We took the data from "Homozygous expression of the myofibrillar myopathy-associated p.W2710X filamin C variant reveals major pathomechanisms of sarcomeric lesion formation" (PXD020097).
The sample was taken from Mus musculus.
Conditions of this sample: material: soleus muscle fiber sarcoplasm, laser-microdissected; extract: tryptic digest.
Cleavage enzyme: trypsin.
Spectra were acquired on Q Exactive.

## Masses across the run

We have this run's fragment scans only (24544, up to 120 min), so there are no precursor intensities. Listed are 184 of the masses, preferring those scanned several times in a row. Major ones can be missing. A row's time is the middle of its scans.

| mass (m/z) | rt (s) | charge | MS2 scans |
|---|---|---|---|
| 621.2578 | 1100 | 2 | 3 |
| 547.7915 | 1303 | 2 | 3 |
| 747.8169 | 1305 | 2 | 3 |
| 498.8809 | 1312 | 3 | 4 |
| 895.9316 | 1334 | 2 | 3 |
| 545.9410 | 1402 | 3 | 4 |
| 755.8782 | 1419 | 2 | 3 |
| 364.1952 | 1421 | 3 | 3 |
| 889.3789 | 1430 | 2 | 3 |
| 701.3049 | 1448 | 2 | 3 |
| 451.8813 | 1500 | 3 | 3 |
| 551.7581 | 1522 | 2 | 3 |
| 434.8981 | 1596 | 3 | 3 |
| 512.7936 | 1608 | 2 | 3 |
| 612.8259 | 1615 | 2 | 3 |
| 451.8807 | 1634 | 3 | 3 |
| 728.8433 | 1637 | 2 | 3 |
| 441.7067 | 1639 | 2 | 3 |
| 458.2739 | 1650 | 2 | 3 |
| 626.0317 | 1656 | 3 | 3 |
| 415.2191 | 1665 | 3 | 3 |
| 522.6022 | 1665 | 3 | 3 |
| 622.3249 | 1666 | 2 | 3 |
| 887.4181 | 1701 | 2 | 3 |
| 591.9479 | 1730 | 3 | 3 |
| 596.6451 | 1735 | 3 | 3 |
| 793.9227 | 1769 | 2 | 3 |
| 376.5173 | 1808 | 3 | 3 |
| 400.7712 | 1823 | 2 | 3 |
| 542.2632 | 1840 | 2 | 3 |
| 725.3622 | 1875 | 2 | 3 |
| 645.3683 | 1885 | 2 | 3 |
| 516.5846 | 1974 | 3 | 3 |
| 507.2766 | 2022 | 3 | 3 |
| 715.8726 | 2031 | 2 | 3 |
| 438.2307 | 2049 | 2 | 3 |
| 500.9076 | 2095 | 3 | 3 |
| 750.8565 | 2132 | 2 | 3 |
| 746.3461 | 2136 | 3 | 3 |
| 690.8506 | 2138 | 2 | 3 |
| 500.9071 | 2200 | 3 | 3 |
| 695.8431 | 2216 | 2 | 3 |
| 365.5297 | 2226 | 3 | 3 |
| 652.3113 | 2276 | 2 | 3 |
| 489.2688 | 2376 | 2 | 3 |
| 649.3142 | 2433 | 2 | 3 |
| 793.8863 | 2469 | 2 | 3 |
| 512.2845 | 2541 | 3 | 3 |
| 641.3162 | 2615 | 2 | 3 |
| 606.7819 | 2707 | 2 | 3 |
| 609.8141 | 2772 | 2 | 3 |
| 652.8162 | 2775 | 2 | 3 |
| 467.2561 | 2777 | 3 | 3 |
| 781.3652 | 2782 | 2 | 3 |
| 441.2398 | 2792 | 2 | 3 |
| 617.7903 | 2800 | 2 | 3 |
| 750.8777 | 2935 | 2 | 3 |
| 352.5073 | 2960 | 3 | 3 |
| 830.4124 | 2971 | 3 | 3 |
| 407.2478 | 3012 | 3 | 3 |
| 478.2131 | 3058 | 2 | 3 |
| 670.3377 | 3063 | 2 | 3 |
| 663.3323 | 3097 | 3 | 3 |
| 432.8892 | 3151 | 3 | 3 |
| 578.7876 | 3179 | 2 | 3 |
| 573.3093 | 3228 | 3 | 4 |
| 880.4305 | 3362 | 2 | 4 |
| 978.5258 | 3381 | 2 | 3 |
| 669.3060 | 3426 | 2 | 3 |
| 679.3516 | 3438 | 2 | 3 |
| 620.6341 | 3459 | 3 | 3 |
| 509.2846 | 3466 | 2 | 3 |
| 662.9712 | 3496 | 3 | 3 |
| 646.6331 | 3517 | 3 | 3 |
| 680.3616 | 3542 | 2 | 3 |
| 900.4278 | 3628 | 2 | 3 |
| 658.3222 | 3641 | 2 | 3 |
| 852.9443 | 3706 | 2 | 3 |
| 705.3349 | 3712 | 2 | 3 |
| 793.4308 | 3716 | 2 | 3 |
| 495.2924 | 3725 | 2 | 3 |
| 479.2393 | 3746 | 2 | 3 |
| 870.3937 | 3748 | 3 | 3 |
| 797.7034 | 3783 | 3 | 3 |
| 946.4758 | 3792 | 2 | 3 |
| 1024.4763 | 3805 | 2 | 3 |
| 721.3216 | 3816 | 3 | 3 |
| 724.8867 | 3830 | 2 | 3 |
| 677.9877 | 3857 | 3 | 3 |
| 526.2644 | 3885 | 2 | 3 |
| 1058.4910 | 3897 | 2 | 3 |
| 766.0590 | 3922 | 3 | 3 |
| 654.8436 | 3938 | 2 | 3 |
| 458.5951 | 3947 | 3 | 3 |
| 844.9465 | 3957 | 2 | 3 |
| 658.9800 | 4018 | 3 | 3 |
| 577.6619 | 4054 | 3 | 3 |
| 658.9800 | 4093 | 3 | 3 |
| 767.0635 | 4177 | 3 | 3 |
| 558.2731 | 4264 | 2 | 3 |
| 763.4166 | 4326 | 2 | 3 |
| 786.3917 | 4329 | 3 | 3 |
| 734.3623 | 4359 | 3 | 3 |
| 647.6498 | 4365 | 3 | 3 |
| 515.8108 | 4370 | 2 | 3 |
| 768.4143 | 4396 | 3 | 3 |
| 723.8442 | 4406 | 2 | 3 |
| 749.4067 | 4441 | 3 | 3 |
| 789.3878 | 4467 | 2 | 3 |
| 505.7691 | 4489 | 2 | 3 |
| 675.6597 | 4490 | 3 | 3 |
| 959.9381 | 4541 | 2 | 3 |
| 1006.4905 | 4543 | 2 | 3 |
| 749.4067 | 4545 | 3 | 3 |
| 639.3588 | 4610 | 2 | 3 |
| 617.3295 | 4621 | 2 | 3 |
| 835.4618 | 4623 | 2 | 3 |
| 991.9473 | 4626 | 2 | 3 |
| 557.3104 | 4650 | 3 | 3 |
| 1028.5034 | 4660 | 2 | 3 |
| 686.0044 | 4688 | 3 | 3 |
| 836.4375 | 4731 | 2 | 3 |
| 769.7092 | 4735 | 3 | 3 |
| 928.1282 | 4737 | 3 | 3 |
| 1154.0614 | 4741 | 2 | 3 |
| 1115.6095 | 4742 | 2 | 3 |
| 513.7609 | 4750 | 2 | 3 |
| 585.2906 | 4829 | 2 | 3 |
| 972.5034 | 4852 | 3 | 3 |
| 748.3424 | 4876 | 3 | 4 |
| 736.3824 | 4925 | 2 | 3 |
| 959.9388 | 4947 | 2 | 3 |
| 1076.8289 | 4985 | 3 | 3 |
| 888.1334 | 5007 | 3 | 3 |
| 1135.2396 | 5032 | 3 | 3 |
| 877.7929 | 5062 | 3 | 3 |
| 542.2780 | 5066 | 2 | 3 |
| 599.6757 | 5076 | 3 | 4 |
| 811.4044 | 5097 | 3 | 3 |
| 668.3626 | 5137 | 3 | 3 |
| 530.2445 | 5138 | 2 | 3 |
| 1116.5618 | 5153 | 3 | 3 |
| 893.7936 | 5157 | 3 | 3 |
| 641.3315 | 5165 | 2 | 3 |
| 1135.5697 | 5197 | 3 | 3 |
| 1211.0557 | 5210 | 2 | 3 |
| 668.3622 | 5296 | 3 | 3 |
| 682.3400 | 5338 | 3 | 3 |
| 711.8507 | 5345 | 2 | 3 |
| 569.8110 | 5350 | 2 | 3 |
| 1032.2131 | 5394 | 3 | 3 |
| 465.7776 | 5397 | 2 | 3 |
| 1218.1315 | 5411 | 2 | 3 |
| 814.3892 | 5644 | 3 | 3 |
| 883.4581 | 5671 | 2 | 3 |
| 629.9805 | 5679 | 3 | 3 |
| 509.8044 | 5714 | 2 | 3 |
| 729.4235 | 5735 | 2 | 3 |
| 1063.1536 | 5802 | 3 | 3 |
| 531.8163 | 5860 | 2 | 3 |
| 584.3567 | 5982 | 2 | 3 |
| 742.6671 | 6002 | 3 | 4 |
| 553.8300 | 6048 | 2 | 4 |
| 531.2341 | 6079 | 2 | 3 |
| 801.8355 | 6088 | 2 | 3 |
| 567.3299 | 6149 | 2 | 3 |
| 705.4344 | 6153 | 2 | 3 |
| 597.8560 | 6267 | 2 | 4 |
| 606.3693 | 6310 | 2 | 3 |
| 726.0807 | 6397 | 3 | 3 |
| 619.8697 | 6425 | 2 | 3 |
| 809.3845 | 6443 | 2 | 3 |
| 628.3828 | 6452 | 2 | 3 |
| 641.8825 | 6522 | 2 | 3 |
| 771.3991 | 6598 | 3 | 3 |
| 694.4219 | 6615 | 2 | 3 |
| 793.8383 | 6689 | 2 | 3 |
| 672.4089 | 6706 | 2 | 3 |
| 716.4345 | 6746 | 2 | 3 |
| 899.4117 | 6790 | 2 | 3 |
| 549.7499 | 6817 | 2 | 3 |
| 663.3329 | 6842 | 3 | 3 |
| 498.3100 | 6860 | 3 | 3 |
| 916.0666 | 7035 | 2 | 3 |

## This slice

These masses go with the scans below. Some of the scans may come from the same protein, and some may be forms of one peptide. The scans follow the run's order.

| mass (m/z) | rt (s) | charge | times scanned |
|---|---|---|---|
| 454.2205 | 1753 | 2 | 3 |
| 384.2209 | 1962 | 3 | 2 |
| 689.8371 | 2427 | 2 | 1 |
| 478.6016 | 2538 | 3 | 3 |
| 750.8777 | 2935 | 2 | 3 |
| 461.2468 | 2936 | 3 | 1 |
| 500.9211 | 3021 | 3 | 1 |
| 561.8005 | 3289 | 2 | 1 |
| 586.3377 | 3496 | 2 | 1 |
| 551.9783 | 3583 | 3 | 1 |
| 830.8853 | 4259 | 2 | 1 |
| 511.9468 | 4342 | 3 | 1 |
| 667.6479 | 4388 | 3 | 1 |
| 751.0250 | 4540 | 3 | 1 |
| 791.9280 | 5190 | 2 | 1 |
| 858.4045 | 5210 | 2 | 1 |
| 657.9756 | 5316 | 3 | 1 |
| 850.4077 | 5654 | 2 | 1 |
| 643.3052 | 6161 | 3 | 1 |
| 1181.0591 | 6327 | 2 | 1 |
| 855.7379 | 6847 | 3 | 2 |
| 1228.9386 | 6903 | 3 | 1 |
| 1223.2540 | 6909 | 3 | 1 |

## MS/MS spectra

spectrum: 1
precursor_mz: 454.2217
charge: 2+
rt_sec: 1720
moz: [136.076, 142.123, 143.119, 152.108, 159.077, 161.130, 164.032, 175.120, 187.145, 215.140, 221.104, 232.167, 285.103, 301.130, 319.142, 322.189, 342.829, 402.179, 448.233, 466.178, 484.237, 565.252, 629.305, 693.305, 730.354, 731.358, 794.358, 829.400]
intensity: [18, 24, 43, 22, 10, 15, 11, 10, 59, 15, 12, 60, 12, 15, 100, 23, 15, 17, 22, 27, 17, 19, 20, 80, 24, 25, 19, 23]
Candidates, best first:
1. LTGAVM[+15.9949]HY, 0.99
Matched peaks:
ion	m/z
immonium Y	136.076
internal TG	159.077
a2	187.145
b2	215.140
internal M[+15.9949]H	285.103
y2-H2O	301.130
y2	319.142
y3-CH4SO	402.179
y3	466.178
y4	565.252
y6-CH4SO	629.305
y6	693.305
y7-CH4SO	730.354
y7	794.358

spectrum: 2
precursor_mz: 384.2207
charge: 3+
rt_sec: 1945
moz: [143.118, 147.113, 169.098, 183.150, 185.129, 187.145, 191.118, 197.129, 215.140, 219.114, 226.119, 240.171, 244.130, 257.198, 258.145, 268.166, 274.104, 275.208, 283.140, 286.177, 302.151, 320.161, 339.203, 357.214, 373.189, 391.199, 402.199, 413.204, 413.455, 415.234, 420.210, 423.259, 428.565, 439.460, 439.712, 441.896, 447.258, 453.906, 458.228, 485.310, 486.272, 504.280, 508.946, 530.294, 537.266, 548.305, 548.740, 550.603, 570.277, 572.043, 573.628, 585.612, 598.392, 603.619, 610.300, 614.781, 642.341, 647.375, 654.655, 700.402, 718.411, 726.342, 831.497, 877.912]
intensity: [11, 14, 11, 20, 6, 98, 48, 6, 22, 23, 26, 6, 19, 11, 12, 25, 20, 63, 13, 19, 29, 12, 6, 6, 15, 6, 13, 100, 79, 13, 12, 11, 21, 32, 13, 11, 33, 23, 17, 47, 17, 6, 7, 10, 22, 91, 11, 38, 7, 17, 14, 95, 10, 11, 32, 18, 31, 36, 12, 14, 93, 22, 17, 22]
Candidates, best first:
1. FATIAVTGDKK, 0.99
Matched peaks:
ion	m/z
y1	147.113
a2	191.118
b2	219.114
y2-H2O	257.198
internal VTG	258.145
internal ATI-H2O	268.166
internal TGD	274.104
y2	275.208
internal ATI	286.177
b3-H2O	302.151
b3	320.161
internal ATIA	357.214
internal TGDK	402.199
b4-H2O	415.234
y4	447.258
b5-H2O	486.272
b5	504.280
y5-H2O	530.294
y5	548.305
y6	647.375
y7-H2O	700.402
y7	718.411
y8	831.497

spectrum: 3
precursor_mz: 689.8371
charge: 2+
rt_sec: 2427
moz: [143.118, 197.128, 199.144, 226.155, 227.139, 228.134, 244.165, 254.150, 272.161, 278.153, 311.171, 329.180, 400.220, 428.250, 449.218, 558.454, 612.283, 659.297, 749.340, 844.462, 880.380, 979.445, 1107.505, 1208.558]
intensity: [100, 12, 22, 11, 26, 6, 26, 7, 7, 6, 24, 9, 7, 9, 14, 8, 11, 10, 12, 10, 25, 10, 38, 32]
Candidates, best first:
1. [+57.0215]-LTGAVMHYGNMK, 0.85
Matched peaks:
ion	m/z
a1	143.118
internal GAV	228.134
a2	244.165
b2-H2O	254.150
b2	272.161
y2	278.153
b3-H2O	311.171
b3	329.180
b4	400.220
y4	449.218
y5	612.283
y6	749.340
y7	880.380
y8	979.445
y10	1107.505
y11	1208.558

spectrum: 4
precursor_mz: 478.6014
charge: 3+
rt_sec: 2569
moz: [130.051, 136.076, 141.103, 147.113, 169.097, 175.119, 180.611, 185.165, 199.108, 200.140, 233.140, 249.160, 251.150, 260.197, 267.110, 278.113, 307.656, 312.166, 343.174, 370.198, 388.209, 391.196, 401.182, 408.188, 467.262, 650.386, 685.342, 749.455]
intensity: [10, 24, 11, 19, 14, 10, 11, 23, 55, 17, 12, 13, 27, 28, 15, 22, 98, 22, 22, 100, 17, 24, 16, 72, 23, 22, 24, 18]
Candidates, best first:
1. HLHEPAVLYNLK, 0.99
Matched peaks:
ion	m/z
immonium Y	136.076
internal PA-CO	141.103
y1	147.113
internal PA	169.097
b2-H2O	233.140
b2	251.150
y2	260.197
internal HE	267.110
internal YN	278.113
b5(2+)	307.656
b6(2+)	343.174
b3-H2O	370.198
b3	388.209
internal LYN	391.196
y5	650.386
b6	685.342
y6	749.455

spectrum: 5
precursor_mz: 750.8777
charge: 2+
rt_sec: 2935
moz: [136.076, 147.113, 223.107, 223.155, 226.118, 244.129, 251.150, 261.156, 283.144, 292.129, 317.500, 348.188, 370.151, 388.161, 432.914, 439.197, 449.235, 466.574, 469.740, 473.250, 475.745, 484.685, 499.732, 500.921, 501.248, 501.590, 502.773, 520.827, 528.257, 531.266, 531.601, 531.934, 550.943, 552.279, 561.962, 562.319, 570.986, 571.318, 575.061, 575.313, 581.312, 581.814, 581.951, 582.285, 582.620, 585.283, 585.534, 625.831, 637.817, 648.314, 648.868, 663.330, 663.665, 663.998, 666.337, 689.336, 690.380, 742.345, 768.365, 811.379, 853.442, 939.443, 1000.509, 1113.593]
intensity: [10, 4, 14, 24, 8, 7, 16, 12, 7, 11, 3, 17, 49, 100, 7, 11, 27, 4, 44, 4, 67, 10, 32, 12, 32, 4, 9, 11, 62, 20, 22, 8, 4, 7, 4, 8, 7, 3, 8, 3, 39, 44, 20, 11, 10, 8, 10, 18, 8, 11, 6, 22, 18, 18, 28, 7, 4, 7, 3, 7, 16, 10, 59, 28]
Candidates, best first:
1. SYHIFYQITSNK, 0.99
Matched peaks:
ion	m/z
immonium Y	136.076
y1	147.113
a2	223.107
y2-NH3	244.129
y2	261.156
y3	348.188
b3-H2O	370.151
b3	388.161
internal FYQ	439.197
y4	449.235
a4	473.250
b4	501.248
internal IFYQ	552.279
y5	562.319
y10(2+)	625.831
b5	648.314
y6	690.380
b6	811.379
y7	853.442
b7	939.443
y8	1000.509
y9	1113.593

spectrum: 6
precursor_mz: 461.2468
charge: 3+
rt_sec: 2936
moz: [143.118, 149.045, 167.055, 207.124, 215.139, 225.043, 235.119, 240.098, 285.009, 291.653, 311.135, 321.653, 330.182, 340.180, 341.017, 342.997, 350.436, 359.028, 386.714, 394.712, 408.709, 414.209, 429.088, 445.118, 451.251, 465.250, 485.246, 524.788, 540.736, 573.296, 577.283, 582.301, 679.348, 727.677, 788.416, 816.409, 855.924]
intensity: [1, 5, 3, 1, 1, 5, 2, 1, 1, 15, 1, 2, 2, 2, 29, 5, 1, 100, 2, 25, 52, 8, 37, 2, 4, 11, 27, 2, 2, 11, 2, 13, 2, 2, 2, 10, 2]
Candidates, best first:
1. RQEAPPHIFSIS, 0.95
Matched peaks:
ion	m/z
b5(2+)	291.653
b6(2+)	340.180
b7(2+)	408.709
b3	414.209
b8(2+)	465.250
b4	485.246
b10-H2O(2+)	573.296
b5	582.301
b6	679.348
a7	788.416
b7	816.409

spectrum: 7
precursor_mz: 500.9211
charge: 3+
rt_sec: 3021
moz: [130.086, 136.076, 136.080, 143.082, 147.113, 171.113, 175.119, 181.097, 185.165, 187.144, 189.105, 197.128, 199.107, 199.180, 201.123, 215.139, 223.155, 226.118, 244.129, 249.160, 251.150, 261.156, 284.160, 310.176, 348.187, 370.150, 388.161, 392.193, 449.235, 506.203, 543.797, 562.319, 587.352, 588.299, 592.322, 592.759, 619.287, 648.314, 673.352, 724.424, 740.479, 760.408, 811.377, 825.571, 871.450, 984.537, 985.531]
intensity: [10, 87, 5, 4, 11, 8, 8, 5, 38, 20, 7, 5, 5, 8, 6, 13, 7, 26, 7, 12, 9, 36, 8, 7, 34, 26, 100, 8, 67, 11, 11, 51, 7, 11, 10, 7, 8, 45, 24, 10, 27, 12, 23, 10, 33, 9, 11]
Same neutral mass as scan 5, at another charge. Shared peaks include that scan's b3, b5, b6, y1, y2, y3, y4 and y5.
Candidates, best first:
1. SYHIFYQITSNK, 0.99
Matched peaks:
ion	m/z
y1-NH3	130.086
immonium Y	136.076
y1	147.113
internal IT-CO	187.144
internal IT-H2O	197.128
internal IT	215.139
internal HI-CO	223.155
y2-NH3	244.129
internal HI	251.150
y2	261.156
y3	348.187
b3-H2O	370.150
b3	388.161
y4	449.235
y5	562.319
b5	648.314
y6-NH3	673.352
b6	811.377

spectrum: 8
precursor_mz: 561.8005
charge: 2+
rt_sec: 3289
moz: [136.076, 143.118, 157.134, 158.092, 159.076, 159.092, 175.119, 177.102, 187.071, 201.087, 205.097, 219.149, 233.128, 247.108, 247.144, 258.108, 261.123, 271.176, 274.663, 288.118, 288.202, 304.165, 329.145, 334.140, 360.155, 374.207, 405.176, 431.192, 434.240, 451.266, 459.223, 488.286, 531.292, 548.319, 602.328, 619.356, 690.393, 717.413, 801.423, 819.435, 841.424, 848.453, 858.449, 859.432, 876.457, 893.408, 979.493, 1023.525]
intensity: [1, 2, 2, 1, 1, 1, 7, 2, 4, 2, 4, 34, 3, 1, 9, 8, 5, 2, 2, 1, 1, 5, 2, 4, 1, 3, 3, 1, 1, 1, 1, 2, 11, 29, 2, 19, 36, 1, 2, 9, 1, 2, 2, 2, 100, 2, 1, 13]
Candidates, best first:
1. VFGEAAPYLR, 0.99
Matched peaks:
ion	m/z
immonium Y	136.076
y1-NH3	158.092
internal GE-CO	159.076
y1	175.119
internal FG-CO	177.102
internal GE	187.071
internal EA	201.087
internal FG	205.097
a2	219.149
internal PY-CO	233.128
b2	247.144
internal GEA	258.108
internal PY	261.123
y2-NH3	271.176
y2	288.202
b3	304.165
internal GEAA	329.145
internal FGE	334.140
internal PYL	374.207
internal FGEA	405.176
y3-NH3	434.240
y3	451.266
y4-NH3	531.292
y4	548.319
y5-NH3	602.328
y5	619.356
y6	690.393
y7-H2O	801.423
y7	819.435
y8-H2O	858.449
y8-NH3	859.432
y8	876.457
y9	1023.525

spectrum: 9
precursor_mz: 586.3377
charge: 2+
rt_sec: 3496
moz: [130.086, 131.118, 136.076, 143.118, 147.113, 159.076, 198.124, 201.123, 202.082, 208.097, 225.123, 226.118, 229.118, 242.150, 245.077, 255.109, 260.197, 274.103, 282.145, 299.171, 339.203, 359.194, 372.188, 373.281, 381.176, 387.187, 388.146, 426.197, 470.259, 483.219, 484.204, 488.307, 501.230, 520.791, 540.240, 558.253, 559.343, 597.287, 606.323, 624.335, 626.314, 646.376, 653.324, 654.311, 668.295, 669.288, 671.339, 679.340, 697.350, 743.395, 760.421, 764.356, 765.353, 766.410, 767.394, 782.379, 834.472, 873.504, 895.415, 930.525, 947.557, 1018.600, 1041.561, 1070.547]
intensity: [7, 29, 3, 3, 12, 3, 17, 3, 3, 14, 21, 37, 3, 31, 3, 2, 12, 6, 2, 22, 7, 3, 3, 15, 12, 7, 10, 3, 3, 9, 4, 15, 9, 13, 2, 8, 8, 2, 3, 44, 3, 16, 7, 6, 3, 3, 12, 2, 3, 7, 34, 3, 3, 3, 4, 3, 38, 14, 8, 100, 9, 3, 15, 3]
Candidates, best first:
1. LQGLNSADLLK, 0.99
Matched peaks:
ion	m/z
y1-NH3	130.086
y1	147.113
internal SA	159.076
internal DL-CO	201.123
internal NS	202.082
b2-NH3	225.123
internal DL	229.118
b2	242.150
y2	260.197
internal SAD	274.103
b3-NH3	282.145
b3	299.171
internal GLNS	372.188
y3	373.281
internal SADL	387.187
internal NSAD	388.146
y4	488.307
y10-H2O(2+)	520.791
y5	559.343
y6	646.376
y7-NH3	743.395
y7	760.421
y8	873.504
y9	930.525
y10-NH3	1041.561

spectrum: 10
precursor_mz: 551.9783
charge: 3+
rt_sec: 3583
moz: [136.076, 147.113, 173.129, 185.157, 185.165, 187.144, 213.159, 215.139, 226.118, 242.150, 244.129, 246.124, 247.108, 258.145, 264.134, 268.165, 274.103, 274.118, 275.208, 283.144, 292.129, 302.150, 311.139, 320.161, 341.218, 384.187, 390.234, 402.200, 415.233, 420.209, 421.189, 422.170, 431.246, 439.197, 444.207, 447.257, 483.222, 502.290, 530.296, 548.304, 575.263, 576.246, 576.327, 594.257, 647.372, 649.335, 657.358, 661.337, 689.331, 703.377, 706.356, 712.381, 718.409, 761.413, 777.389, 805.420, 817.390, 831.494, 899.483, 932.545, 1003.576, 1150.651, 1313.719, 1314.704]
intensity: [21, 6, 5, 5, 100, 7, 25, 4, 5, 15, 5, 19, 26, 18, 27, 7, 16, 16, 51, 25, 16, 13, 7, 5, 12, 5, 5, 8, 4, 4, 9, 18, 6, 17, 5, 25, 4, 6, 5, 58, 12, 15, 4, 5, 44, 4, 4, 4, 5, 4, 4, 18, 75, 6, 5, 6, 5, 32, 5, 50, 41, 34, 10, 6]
Relative to scan 2, the neutral mass is about 503.27 Da heavier. The peaks in common include scan 2's y1, y2, y4, y5, y6, y7 and y8.
Candidates, best first:
1. VIQYFATIAVTGDKK, 0.99
Matched peaks:
ion	m/z
immonium Y	136.076
y1	147.113
a2	185.165
internal TI-CO	187.144
b2	213.159
internal TI	215.139
internal IQ	242.150
internal DK	244.129
internal VTG	258.145
internal QY-CO	264.134
internal TGD	274.103
y2	275.208
internal YF-CO	283.144
internal QY	292.129
internal FAT-H2O	302.150
internal YF	311.139
internal FAT	320.161
b3	341.218
y3	390.234
internal TGDK	402.200
internal QYF	439.197
y4	447.257
internal YFAT	483.222
y10(2+)	502.290
y5-H2O	530.296
y5	548.304
y6	647.372
y12(2+)	657.358
y13-H2O(2+)	712.381
y7	718.409
b7-H2O	805.420
y8	831.494
y9	932.545
y10	1003.576
y11	1150.651
y12	1313.719

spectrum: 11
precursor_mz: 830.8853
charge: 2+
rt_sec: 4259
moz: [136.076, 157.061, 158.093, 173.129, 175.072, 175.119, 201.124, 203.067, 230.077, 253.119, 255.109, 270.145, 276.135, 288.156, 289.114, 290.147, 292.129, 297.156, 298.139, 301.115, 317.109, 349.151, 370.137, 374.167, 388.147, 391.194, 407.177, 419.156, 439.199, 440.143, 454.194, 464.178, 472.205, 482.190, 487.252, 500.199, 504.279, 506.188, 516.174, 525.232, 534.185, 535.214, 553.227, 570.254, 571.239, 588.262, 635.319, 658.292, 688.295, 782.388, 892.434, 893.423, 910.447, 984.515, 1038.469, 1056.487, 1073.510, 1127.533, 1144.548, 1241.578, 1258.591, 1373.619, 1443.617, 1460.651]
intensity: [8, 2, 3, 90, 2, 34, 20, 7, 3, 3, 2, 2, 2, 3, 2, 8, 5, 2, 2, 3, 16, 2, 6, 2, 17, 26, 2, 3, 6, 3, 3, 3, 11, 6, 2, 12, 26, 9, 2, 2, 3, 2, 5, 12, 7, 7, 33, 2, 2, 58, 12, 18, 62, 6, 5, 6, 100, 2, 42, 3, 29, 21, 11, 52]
Candidates, best first:
1. SISDNAYQFMLTDR, 0.99
Matched peaks:
ion	m/z
immonium Y	136.076
y1-NH3	158.093
a2	173.129
internal SD-CO	175.072
y1	175.119
b2	201.124
internal SD	203.067
internal DN	230.077
b3-H2O	270.145
internal QF	276.135
b3	288.156
y2	290.147
internal YQ	292.129
internal DNA	301.115
internal SDN	317.109
internal NAY	349.151
y3-NH3	374.167
internal SDNA	388.147
y3	391.194
internal QFM	407.177
internal YQF	439.199
internal DNAY	464.178
y4-NH3	487.252
b5-NH3	500.199
y4	504.279
b6-H2O	570.254
b6-NH3	571.239
b6	588.262
y5	635.319
y6	782.388
y7-H2O	892.434
y7-NH3	893.423
y7	910.447
y8-NH3	1056.487
y8	1073.510
y9	1144.548
y10	1258.591
y11	1373.619
y12-NH3	1443.617
y12	1460.651

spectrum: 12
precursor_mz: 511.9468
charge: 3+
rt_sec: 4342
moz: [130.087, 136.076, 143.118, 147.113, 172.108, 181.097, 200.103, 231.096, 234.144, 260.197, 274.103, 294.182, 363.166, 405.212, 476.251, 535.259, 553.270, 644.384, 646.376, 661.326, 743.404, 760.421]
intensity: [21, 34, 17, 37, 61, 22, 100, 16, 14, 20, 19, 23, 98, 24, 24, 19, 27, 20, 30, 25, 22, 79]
Compared with scan 9, the neutral mass is about 362.16 Da heavier. The peaks in common include that scan's y1, y2, y6 and y7. Moved by the same mass: scan 9's b3 to 661.326 (b6 here).
Candidates, best first:
1. [+57.0215]-AAYLQGLNSADLLK, 0.75
Matched peaks:
ion	m/z
y1-NH3	130.087
immonium Y	136.076
y1	147.113
a2	172.108
b2	200.103
y2	260.197
internal SAD	274.103
b3	363.166
internal YLQ	405.212
b4	476.251
y6	646.376
b6	661.326
y7	760.421

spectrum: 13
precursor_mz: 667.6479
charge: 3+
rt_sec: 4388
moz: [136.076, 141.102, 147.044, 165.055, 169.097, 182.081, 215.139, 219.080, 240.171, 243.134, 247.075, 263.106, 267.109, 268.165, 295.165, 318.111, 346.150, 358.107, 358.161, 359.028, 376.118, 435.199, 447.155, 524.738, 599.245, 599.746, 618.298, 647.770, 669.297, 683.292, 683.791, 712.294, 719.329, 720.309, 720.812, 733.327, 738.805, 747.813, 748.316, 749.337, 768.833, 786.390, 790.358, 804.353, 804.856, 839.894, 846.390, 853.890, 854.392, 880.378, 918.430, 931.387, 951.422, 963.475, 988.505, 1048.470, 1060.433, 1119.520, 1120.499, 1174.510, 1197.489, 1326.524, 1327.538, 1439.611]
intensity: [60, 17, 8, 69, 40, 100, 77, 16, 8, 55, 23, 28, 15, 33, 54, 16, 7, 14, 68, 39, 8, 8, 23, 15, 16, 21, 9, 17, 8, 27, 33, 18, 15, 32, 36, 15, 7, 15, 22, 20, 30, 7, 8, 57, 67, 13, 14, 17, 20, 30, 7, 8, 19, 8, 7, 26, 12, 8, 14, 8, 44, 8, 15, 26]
Candidates, best first:
1. IEDMAMMTHLHEPAVLY, 0.98
Matched peaks:
ion	m/z
immonium Y	136.076
y1	182.081
a2	215.139
b2	243.134
internal PAV	268.165
y2	295.165
internal DMA	318.111
internal EDM-H2O	358.107
b3	358.161
internal EDM	376.118
internal HEPA	435.199
internal EDMA	447.155
b12(2+)	720.309
b12(2+) iso1	720.812
b13(2+)	768.833
b14(2+)	804.353
b14(2+) iso1	804.856
b15(2+)	853.890
b15(2+) iso1	854.392
b9	1060.433
b12	1439.611

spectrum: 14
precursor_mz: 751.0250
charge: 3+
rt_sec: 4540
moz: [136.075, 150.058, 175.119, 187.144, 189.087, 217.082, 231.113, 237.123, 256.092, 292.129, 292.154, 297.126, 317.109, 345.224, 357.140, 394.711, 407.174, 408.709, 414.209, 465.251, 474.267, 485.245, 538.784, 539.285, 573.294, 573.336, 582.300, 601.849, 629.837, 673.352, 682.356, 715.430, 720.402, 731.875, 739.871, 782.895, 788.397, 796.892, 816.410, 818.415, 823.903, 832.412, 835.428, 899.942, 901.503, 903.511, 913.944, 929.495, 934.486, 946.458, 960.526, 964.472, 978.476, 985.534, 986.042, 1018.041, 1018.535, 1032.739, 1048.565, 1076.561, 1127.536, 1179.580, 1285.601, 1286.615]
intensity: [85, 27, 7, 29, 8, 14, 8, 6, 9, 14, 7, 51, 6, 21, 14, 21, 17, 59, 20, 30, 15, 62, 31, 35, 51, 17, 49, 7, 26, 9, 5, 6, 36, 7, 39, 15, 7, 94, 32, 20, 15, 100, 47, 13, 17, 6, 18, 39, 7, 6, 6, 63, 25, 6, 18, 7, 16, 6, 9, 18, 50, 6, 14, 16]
Compared with scan 6, the neutral mass is about 869.33 Da heavier. The peaks in common include that scan's b3, b4, b5, b7, b7(2+) and b8(2+).
Candidates, best first:
1. RQEAPPHIFSISDNAYQFM, 0.99
Matched peaks:
ion	m/z
immonium Y	136.075
y1	150.058
internal YQ	292.129
y2	297.126
internal SDN	317.109
y3-H2O	407.174
b7(2+)	408.709
b3	414.209
b8(2+)	465.251
b4	485.245
b9(2+)	538.784
b9(2+) iso1	539.285
b10-H2O(2+)	573.294
b5	582.300
b11-H2O(2+)	629.837
b12-H2O(2+)	673.352
b12(2+)	682.356
b13(2+)	739.871
b14(2+)	796.892
b7	816.410
b15-NH3(2+)	823.903
b15(2+)	832.412
a8	901.503
b16(2+)	913.944
b8	929.495
a9	1048.565
b9	1076.561

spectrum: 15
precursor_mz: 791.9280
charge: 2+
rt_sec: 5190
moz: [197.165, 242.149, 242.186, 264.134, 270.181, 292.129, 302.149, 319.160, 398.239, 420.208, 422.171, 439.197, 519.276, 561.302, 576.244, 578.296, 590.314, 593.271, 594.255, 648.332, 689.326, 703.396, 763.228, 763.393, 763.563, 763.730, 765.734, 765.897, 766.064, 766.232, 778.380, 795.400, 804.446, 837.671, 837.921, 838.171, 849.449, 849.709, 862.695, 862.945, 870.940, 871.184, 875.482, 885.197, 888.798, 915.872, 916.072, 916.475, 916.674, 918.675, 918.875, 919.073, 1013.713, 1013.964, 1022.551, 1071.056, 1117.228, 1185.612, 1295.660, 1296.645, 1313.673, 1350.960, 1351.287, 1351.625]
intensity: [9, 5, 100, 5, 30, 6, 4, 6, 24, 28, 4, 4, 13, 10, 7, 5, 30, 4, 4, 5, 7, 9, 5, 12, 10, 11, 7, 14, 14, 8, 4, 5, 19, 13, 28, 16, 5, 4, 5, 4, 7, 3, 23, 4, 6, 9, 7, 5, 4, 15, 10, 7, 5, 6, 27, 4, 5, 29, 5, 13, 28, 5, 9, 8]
Candidates, best first:
1. [+57.0215]-VIQYFATIAVTGDK, 0.65
Matched peaks:
ion	m/z
internal IQ	242.149
a2	242.186
internal QY-CO	264.134
b2	270.181
internal QY	292.129
y3	319.160
b3	398.239
y4	420.208
internal QYF	439.197
y5	519.276
b4	561.302
y6	590.314
y12-H2O(2+)	648.332
y7	703.396
y8	804.446
y9	875.482
y10	1022.551
y11	1185.612
y12-H2O	1295.660
y12-NH3	1296.645
y12	1313.673

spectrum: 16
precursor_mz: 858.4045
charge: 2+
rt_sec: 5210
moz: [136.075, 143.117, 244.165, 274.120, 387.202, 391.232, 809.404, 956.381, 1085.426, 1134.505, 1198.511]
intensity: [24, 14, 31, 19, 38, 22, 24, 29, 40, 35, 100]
Candidates, best first:
1. GIFSILEEEC[+57.0215]M[+15.9949]FPK, 0.90
Matched peaks:
ion	m/z
a2	143.117
y2	244.165
b4-H2O	387.202
y3	391.232
y7	956.381
y8	1085.426
y9-CH4SO	1134.505
y9	1198.511

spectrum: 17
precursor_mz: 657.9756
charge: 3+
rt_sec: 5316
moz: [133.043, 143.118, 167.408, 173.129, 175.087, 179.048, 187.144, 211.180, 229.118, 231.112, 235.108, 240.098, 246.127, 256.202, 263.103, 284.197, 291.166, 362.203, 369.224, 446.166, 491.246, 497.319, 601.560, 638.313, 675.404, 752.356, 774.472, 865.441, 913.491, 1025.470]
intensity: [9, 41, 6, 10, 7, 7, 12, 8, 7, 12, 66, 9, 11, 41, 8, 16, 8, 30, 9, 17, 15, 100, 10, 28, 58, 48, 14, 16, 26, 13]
Candidates, best first:
1. DFNSLEQLC[+57.0215]INFTNEK, 0.90
Matched peaks:
ion	m/z
immonium C(cam)	133.043
a2	235.108
y4(2+)	246.127
b2	263.103
b4-H2O	446.166
y4	491.246
y5	638.313
y6	752.356
y7	865.441
y8	1025.470

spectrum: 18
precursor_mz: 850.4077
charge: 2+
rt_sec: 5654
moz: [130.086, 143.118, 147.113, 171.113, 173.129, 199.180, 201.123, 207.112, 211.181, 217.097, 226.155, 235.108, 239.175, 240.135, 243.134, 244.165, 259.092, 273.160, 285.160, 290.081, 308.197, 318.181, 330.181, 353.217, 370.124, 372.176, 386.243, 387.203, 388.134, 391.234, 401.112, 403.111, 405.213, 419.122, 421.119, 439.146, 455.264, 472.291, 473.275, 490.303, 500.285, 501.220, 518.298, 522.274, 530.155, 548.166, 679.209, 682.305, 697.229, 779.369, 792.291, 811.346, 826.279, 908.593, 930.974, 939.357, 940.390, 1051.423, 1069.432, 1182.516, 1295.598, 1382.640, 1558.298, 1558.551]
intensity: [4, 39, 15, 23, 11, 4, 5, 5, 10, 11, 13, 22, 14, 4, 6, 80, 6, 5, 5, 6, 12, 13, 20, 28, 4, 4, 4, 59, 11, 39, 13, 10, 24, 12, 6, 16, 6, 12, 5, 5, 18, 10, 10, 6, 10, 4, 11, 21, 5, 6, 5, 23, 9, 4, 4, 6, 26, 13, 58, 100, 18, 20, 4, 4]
Against scan 16, this peptide measures about 15.99 Da lighter. Shared peaks include scan 16's y2 and y3. Moved by the same mass: that scan's y7 to 940.390, y8 to 1069.432, y9 to 1182.516.
Candidates, best first:
1. GIFSILEEEC[+57.0215]MFPK, 0.99
Matched peaks:
ion	m/z
y1-NH3	130.086
a2	143.118
y1	147.113
b2	171.113
internal SI-CO	173.129
internal SI	201.123
internal FS-CO	207.112
internal FS-H2O	217.097
y2-H2O	226.155
internal FS	235.108
internal LE	243.134
y2	244.165
internal EE	259.092
internal EC[+57.0215]	290.081
b3	318.181
internal EEE-H2O	370.124
internal LEE	372.176
b4-H2O	387.203
internal EEE	388.134
y3	391.234
internal EEC[+57.0215]-H2O	401.112
internal EC[+57.0215]M-H2O	403.111
b4	405.213
internal EEC[+57.0215]	419.122
internal EC[+57.0215]M	421.119
internal C[+57.0215]MF	439.146
a5	490.303
b5-H2O	500.285
internal LEEE	501.220
b5	518.298
y4	522.274
internal EEEC[+57.0215]	548.166
y5	682.305
y6	811.346
y7	940.390
y8-H2O	1051.423
y8	1069.432
y9	1182.516
y10	1295.598
y11	1382.640

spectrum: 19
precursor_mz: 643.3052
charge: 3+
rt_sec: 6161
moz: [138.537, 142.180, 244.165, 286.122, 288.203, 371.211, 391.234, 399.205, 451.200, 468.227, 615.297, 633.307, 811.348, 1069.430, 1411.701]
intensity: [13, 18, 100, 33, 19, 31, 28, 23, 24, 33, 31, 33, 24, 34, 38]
Against scan 18, the neutral mass is about 228.09 Da heavier. The peaks in common include scan 18's y2, y3, y6 and y8. Shifted by that mass: scan 18's b2 to 399.205 (b4 here), b4 to 633.307 (b6 here).
Candidates, best first:
1. PMGIFSILEEEC[+57.0215]MFPK, 0.90
Matched peaks:
ion	m/z
y2	244.165
b3	286.122
a4	371.211
y3	391.234
b4	399.205
b6-H2O	615.297
b6	633.307
y6	811.348
y8	1069.430

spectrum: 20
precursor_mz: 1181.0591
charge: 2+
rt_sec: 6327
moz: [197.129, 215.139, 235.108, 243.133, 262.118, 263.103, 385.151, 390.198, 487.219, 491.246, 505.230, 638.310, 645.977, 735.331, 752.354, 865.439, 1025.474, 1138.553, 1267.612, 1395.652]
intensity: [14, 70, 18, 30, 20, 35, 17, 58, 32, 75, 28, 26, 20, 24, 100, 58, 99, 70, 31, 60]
Against scan 17, this peptide measures about 389.20 Da heavier. Shared peaks include that scan's y4, y5, y6, y7 and y8.
Candidates, best first:
1. EIFDFNSLEQLC[+57.0215]INFTNEK, 0.99
Matched peaks:
ion	m/z
a2	215.139
internal FD-CO	235.108
b2	243.133
internal FN	262.118
internal FD	263.103
b3	390.198
b4-H2O	487.219
y4	491.246
b4	505.230
y5	638.310
y6-NH3	735.331
y6	752.354
y7	865.439
y8	1025.474
y9	1138.553
y11	1395.652

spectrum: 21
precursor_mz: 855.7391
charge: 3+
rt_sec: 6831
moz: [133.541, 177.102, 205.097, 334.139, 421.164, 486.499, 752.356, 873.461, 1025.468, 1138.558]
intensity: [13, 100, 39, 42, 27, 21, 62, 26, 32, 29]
Compared with scan 20, the neutral mass is about 204.09 Da heavier. The peaks in common include that scan's y6, y8 and y9.
Candidates, best first:
1. GFEIFDFNSLEQLC[+57.0215]INFTNEK, 0.90
Matched peaks:
ion	m/z
a2	177.102
b2	205.097
b3	334.139
y6	752.356
y8	1025.468
y9	1138.558

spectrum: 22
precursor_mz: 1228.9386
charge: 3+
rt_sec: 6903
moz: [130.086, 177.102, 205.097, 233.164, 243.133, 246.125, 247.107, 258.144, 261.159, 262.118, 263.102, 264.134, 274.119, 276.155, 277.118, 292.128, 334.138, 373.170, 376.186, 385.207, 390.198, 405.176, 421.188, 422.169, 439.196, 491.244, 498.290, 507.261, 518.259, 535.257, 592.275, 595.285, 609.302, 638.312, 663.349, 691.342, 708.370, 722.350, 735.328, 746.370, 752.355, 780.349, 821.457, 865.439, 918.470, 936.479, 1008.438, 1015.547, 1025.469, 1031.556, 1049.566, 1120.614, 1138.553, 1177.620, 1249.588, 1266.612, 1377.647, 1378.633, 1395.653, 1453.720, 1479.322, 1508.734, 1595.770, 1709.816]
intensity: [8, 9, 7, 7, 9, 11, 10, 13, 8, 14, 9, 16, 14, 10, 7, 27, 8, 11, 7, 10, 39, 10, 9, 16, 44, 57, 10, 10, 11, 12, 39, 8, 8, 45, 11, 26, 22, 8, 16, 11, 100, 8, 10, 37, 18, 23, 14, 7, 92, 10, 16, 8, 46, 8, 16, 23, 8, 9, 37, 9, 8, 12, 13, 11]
Relative to scan 21, the neutral mass is about 1119.60 Da heavier. The peaks in common include scan 21's y6, y8 and y9. Moved by the same mass: scan 21's b3 to 1453.720 (b13 here).
Candidates, best first:
1. QYFIGVLDIAGFEIFDFNSLEQLC[+57.0215]INFTNEK, 0.99
Matched peaks:
ion	m/z
y1-NH3	130.086
internal GF-CO	177.102
internal GF	205.097
internal FI-CO	233.164
internal EI	243.133
y4(2+)	246.125
y2-H2O	258.144
internal FI	261.159
internal FN	262.118
internal FD	263.102
a2	264.134
b2-H2O	274.119
y2	276.155
internal FE	277.118
b2	292.128
internal GFE	334.138
y3-NH3	373.170
internal IFD	376.186
internal GVLD	385.207
y3	390.198
internal AGFE	405.176
b3-H2O	421.188
b3-NH3	422.169
b3	439.196
y4	491.244
b4-NH3	535.257
b5-NH3	592.275
b5	609.302
y5	638.312
b6-NH3	691.342
b6	708.370
y6-NH3	735.328
y6	752.355
b7	821.457
y7	865.439
b8-H2O	918.470
b8	936.479
y8-NH3	1008.438
y8	1025.469
b9-H2O	1031.556
b9	1049.566
y9	1138.553
b11	1177.620
y10-NH3	1249.588
y10	1266.612
y11-H2O	1377.647
y11-NH3	1378.633
y11	1395.653
b13	1453.720
y12	1508.734
y13	1595.770
y14	1709.816

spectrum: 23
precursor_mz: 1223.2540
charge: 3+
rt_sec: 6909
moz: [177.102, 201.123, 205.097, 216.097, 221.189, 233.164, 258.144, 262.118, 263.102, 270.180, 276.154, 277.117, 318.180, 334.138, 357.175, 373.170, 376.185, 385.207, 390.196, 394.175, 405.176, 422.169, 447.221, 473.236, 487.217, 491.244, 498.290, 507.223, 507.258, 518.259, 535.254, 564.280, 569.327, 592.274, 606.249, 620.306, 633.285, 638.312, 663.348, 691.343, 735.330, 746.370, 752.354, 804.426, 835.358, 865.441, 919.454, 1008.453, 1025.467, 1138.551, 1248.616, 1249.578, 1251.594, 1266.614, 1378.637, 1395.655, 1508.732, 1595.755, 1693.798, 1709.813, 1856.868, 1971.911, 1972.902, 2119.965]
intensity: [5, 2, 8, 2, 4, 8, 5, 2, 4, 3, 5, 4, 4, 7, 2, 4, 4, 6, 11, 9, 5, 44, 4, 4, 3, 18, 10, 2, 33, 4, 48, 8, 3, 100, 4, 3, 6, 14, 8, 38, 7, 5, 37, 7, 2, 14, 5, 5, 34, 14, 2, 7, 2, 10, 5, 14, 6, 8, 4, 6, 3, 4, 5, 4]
Against scan 22, the neutral mass is about 17.05 Da lighter. The peaks in common include scan 22's y7, y8, y9, y10, y11, y12, y13 and y14.
Candidates, best first:
1. [-17.0265]-QYFIGVLDIAGFEIFDFNSLEQLC[+57.0215]INFTNEK, 0.90
Matched peaks:
ion	m/z
internal GF-CO	177.102
internal SL	201.123
internal GF	205.097
internal TN	216.097
y2-H2O	258.144
internal FN	262.118
internal FD	263.102
internal IGV	270.180
y2	276.154
internal FE	277.117
internal FIG	318.180
internal GFE	334.138
internal DIAG	357.175
y3-NH3	373.170
internal IFD	376.185
internal GVLD	385.207
y3	390.196
a3	394.175
internal AGFE	405.176
b3	422.169
internal GFEI	447.221
y4-H2O	473.236
y4	491.244
a4	507.258
b4	535.254
a5	564.280
b5	592.274
y5-H2O	620.306
y5	638.312
a6	663.348
b6	691.343
y6-NH3	735.330
y6	752.354
b7	804.426
y7	865.441
b8	919.454
y8	1025.467
y9	1138.551
y10-NH3	1249.578
y10	1266.614
y11-NH3	1378.637
y11	1395.655
y12	1508.732
y13	1595.755
y14	1709.813
y15	1856.868
y16	1971.911
y16 iso1	1972.902

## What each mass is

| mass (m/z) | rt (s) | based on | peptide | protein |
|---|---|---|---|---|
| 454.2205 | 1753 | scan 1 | LTGAVM[+15.9949]HY | Myh2 (or a close relative) |
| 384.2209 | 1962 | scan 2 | FATIAVTGDKK | Myh2 (or a close relative) |
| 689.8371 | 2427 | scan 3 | [+57.0215]-LTGAVMHYGNMK | Myh2 (or a close relative) |
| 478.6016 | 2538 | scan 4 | HLHEPAVLYNLK | Myh2 (or a close relative) |
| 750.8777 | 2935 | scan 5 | SYHIFYQITSNK | Myh2 (or a close relative) |
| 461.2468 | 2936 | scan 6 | RQEAPPHIFSIS | Myh2 (or a close relative) |
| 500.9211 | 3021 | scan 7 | SYHIFYQITSNK | Myh2 (or a close relative) |
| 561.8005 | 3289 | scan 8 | VFGEAAPYLR | Myh2 (or a close relative) |
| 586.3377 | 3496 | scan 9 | LQGLNSADLLK | Myh2 |
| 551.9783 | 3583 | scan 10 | VIQYFATIAVTGDKK | Myh2 (or a close relative) |
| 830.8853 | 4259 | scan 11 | SISDNAYQFMLTDR | Myh2 (or a close relative) |
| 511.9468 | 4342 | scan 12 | [+57.0215]-AAYLQGLNSADLLK (uncertain) | Myh2, if the peptide is right |
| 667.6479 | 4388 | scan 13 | IEDMAMMTHLHEPAVLY | Myh2 (or a close relative) |
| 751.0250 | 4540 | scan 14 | RQEAPPHIFSISDNAYQFM | Myh2 (or a close relative) |
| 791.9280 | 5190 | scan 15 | [+57.0215]-VIQYFATIAVTGDK (uncertain) | Myh2 (or a close relative), if the peptide is right |
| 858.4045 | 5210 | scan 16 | GIFSILEEEC[+57.0215]M[+15.9949]FPK | Myh2 (or a close relative) |
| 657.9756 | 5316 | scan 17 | DFNSLEQLC[+57.0215]INFTNEK | Myh2 (or a close relative) |
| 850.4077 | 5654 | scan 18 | GIFSILEEEC[+57.0215]MFPK | Myh2 (or a close relative) |
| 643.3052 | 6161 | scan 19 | PMGIFSILEEEC[+57.0215]MFPK | Myh2 (or a close relative) |
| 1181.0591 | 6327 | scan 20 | EIFDFNSLEQLC[+57.0215]INFTNEK | Myh2 (or a close relative) |
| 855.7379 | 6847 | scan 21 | GFEIFDFNSLEQLC[+57.0215]INFTNEK | Myh2 (or a close relative) |
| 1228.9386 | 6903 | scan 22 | QYFIGVLDIAGFEIFDFNSLEQLC[+57.0215]INFTNEK | Myh2 (or a close relative) |
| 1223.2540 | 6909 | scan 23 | [-17.0265]-QYFIGVLDIAGFEIFDFNSLEQLC[+57.0215]INFTNEK | Myh2 (or a close relative) |

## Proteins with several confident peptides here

- Scans 1, 2, 3, 4, 5, 6, 7, 8, 9, 10, 11, 13, 14, 16, 17, 18, 19, 20, 21, 22 and 23: 18 peptides of Myosin-2 (Myh2, G3UW82). These scans cover residues 9-18, 88-107, 148-170, 192-206, 285-296, 355-366, 390-400, 457-487 and 530-545 of its 1942 residues. 17 of the peptides could also come from a close relative. Scans 12 and 15 may belong here too.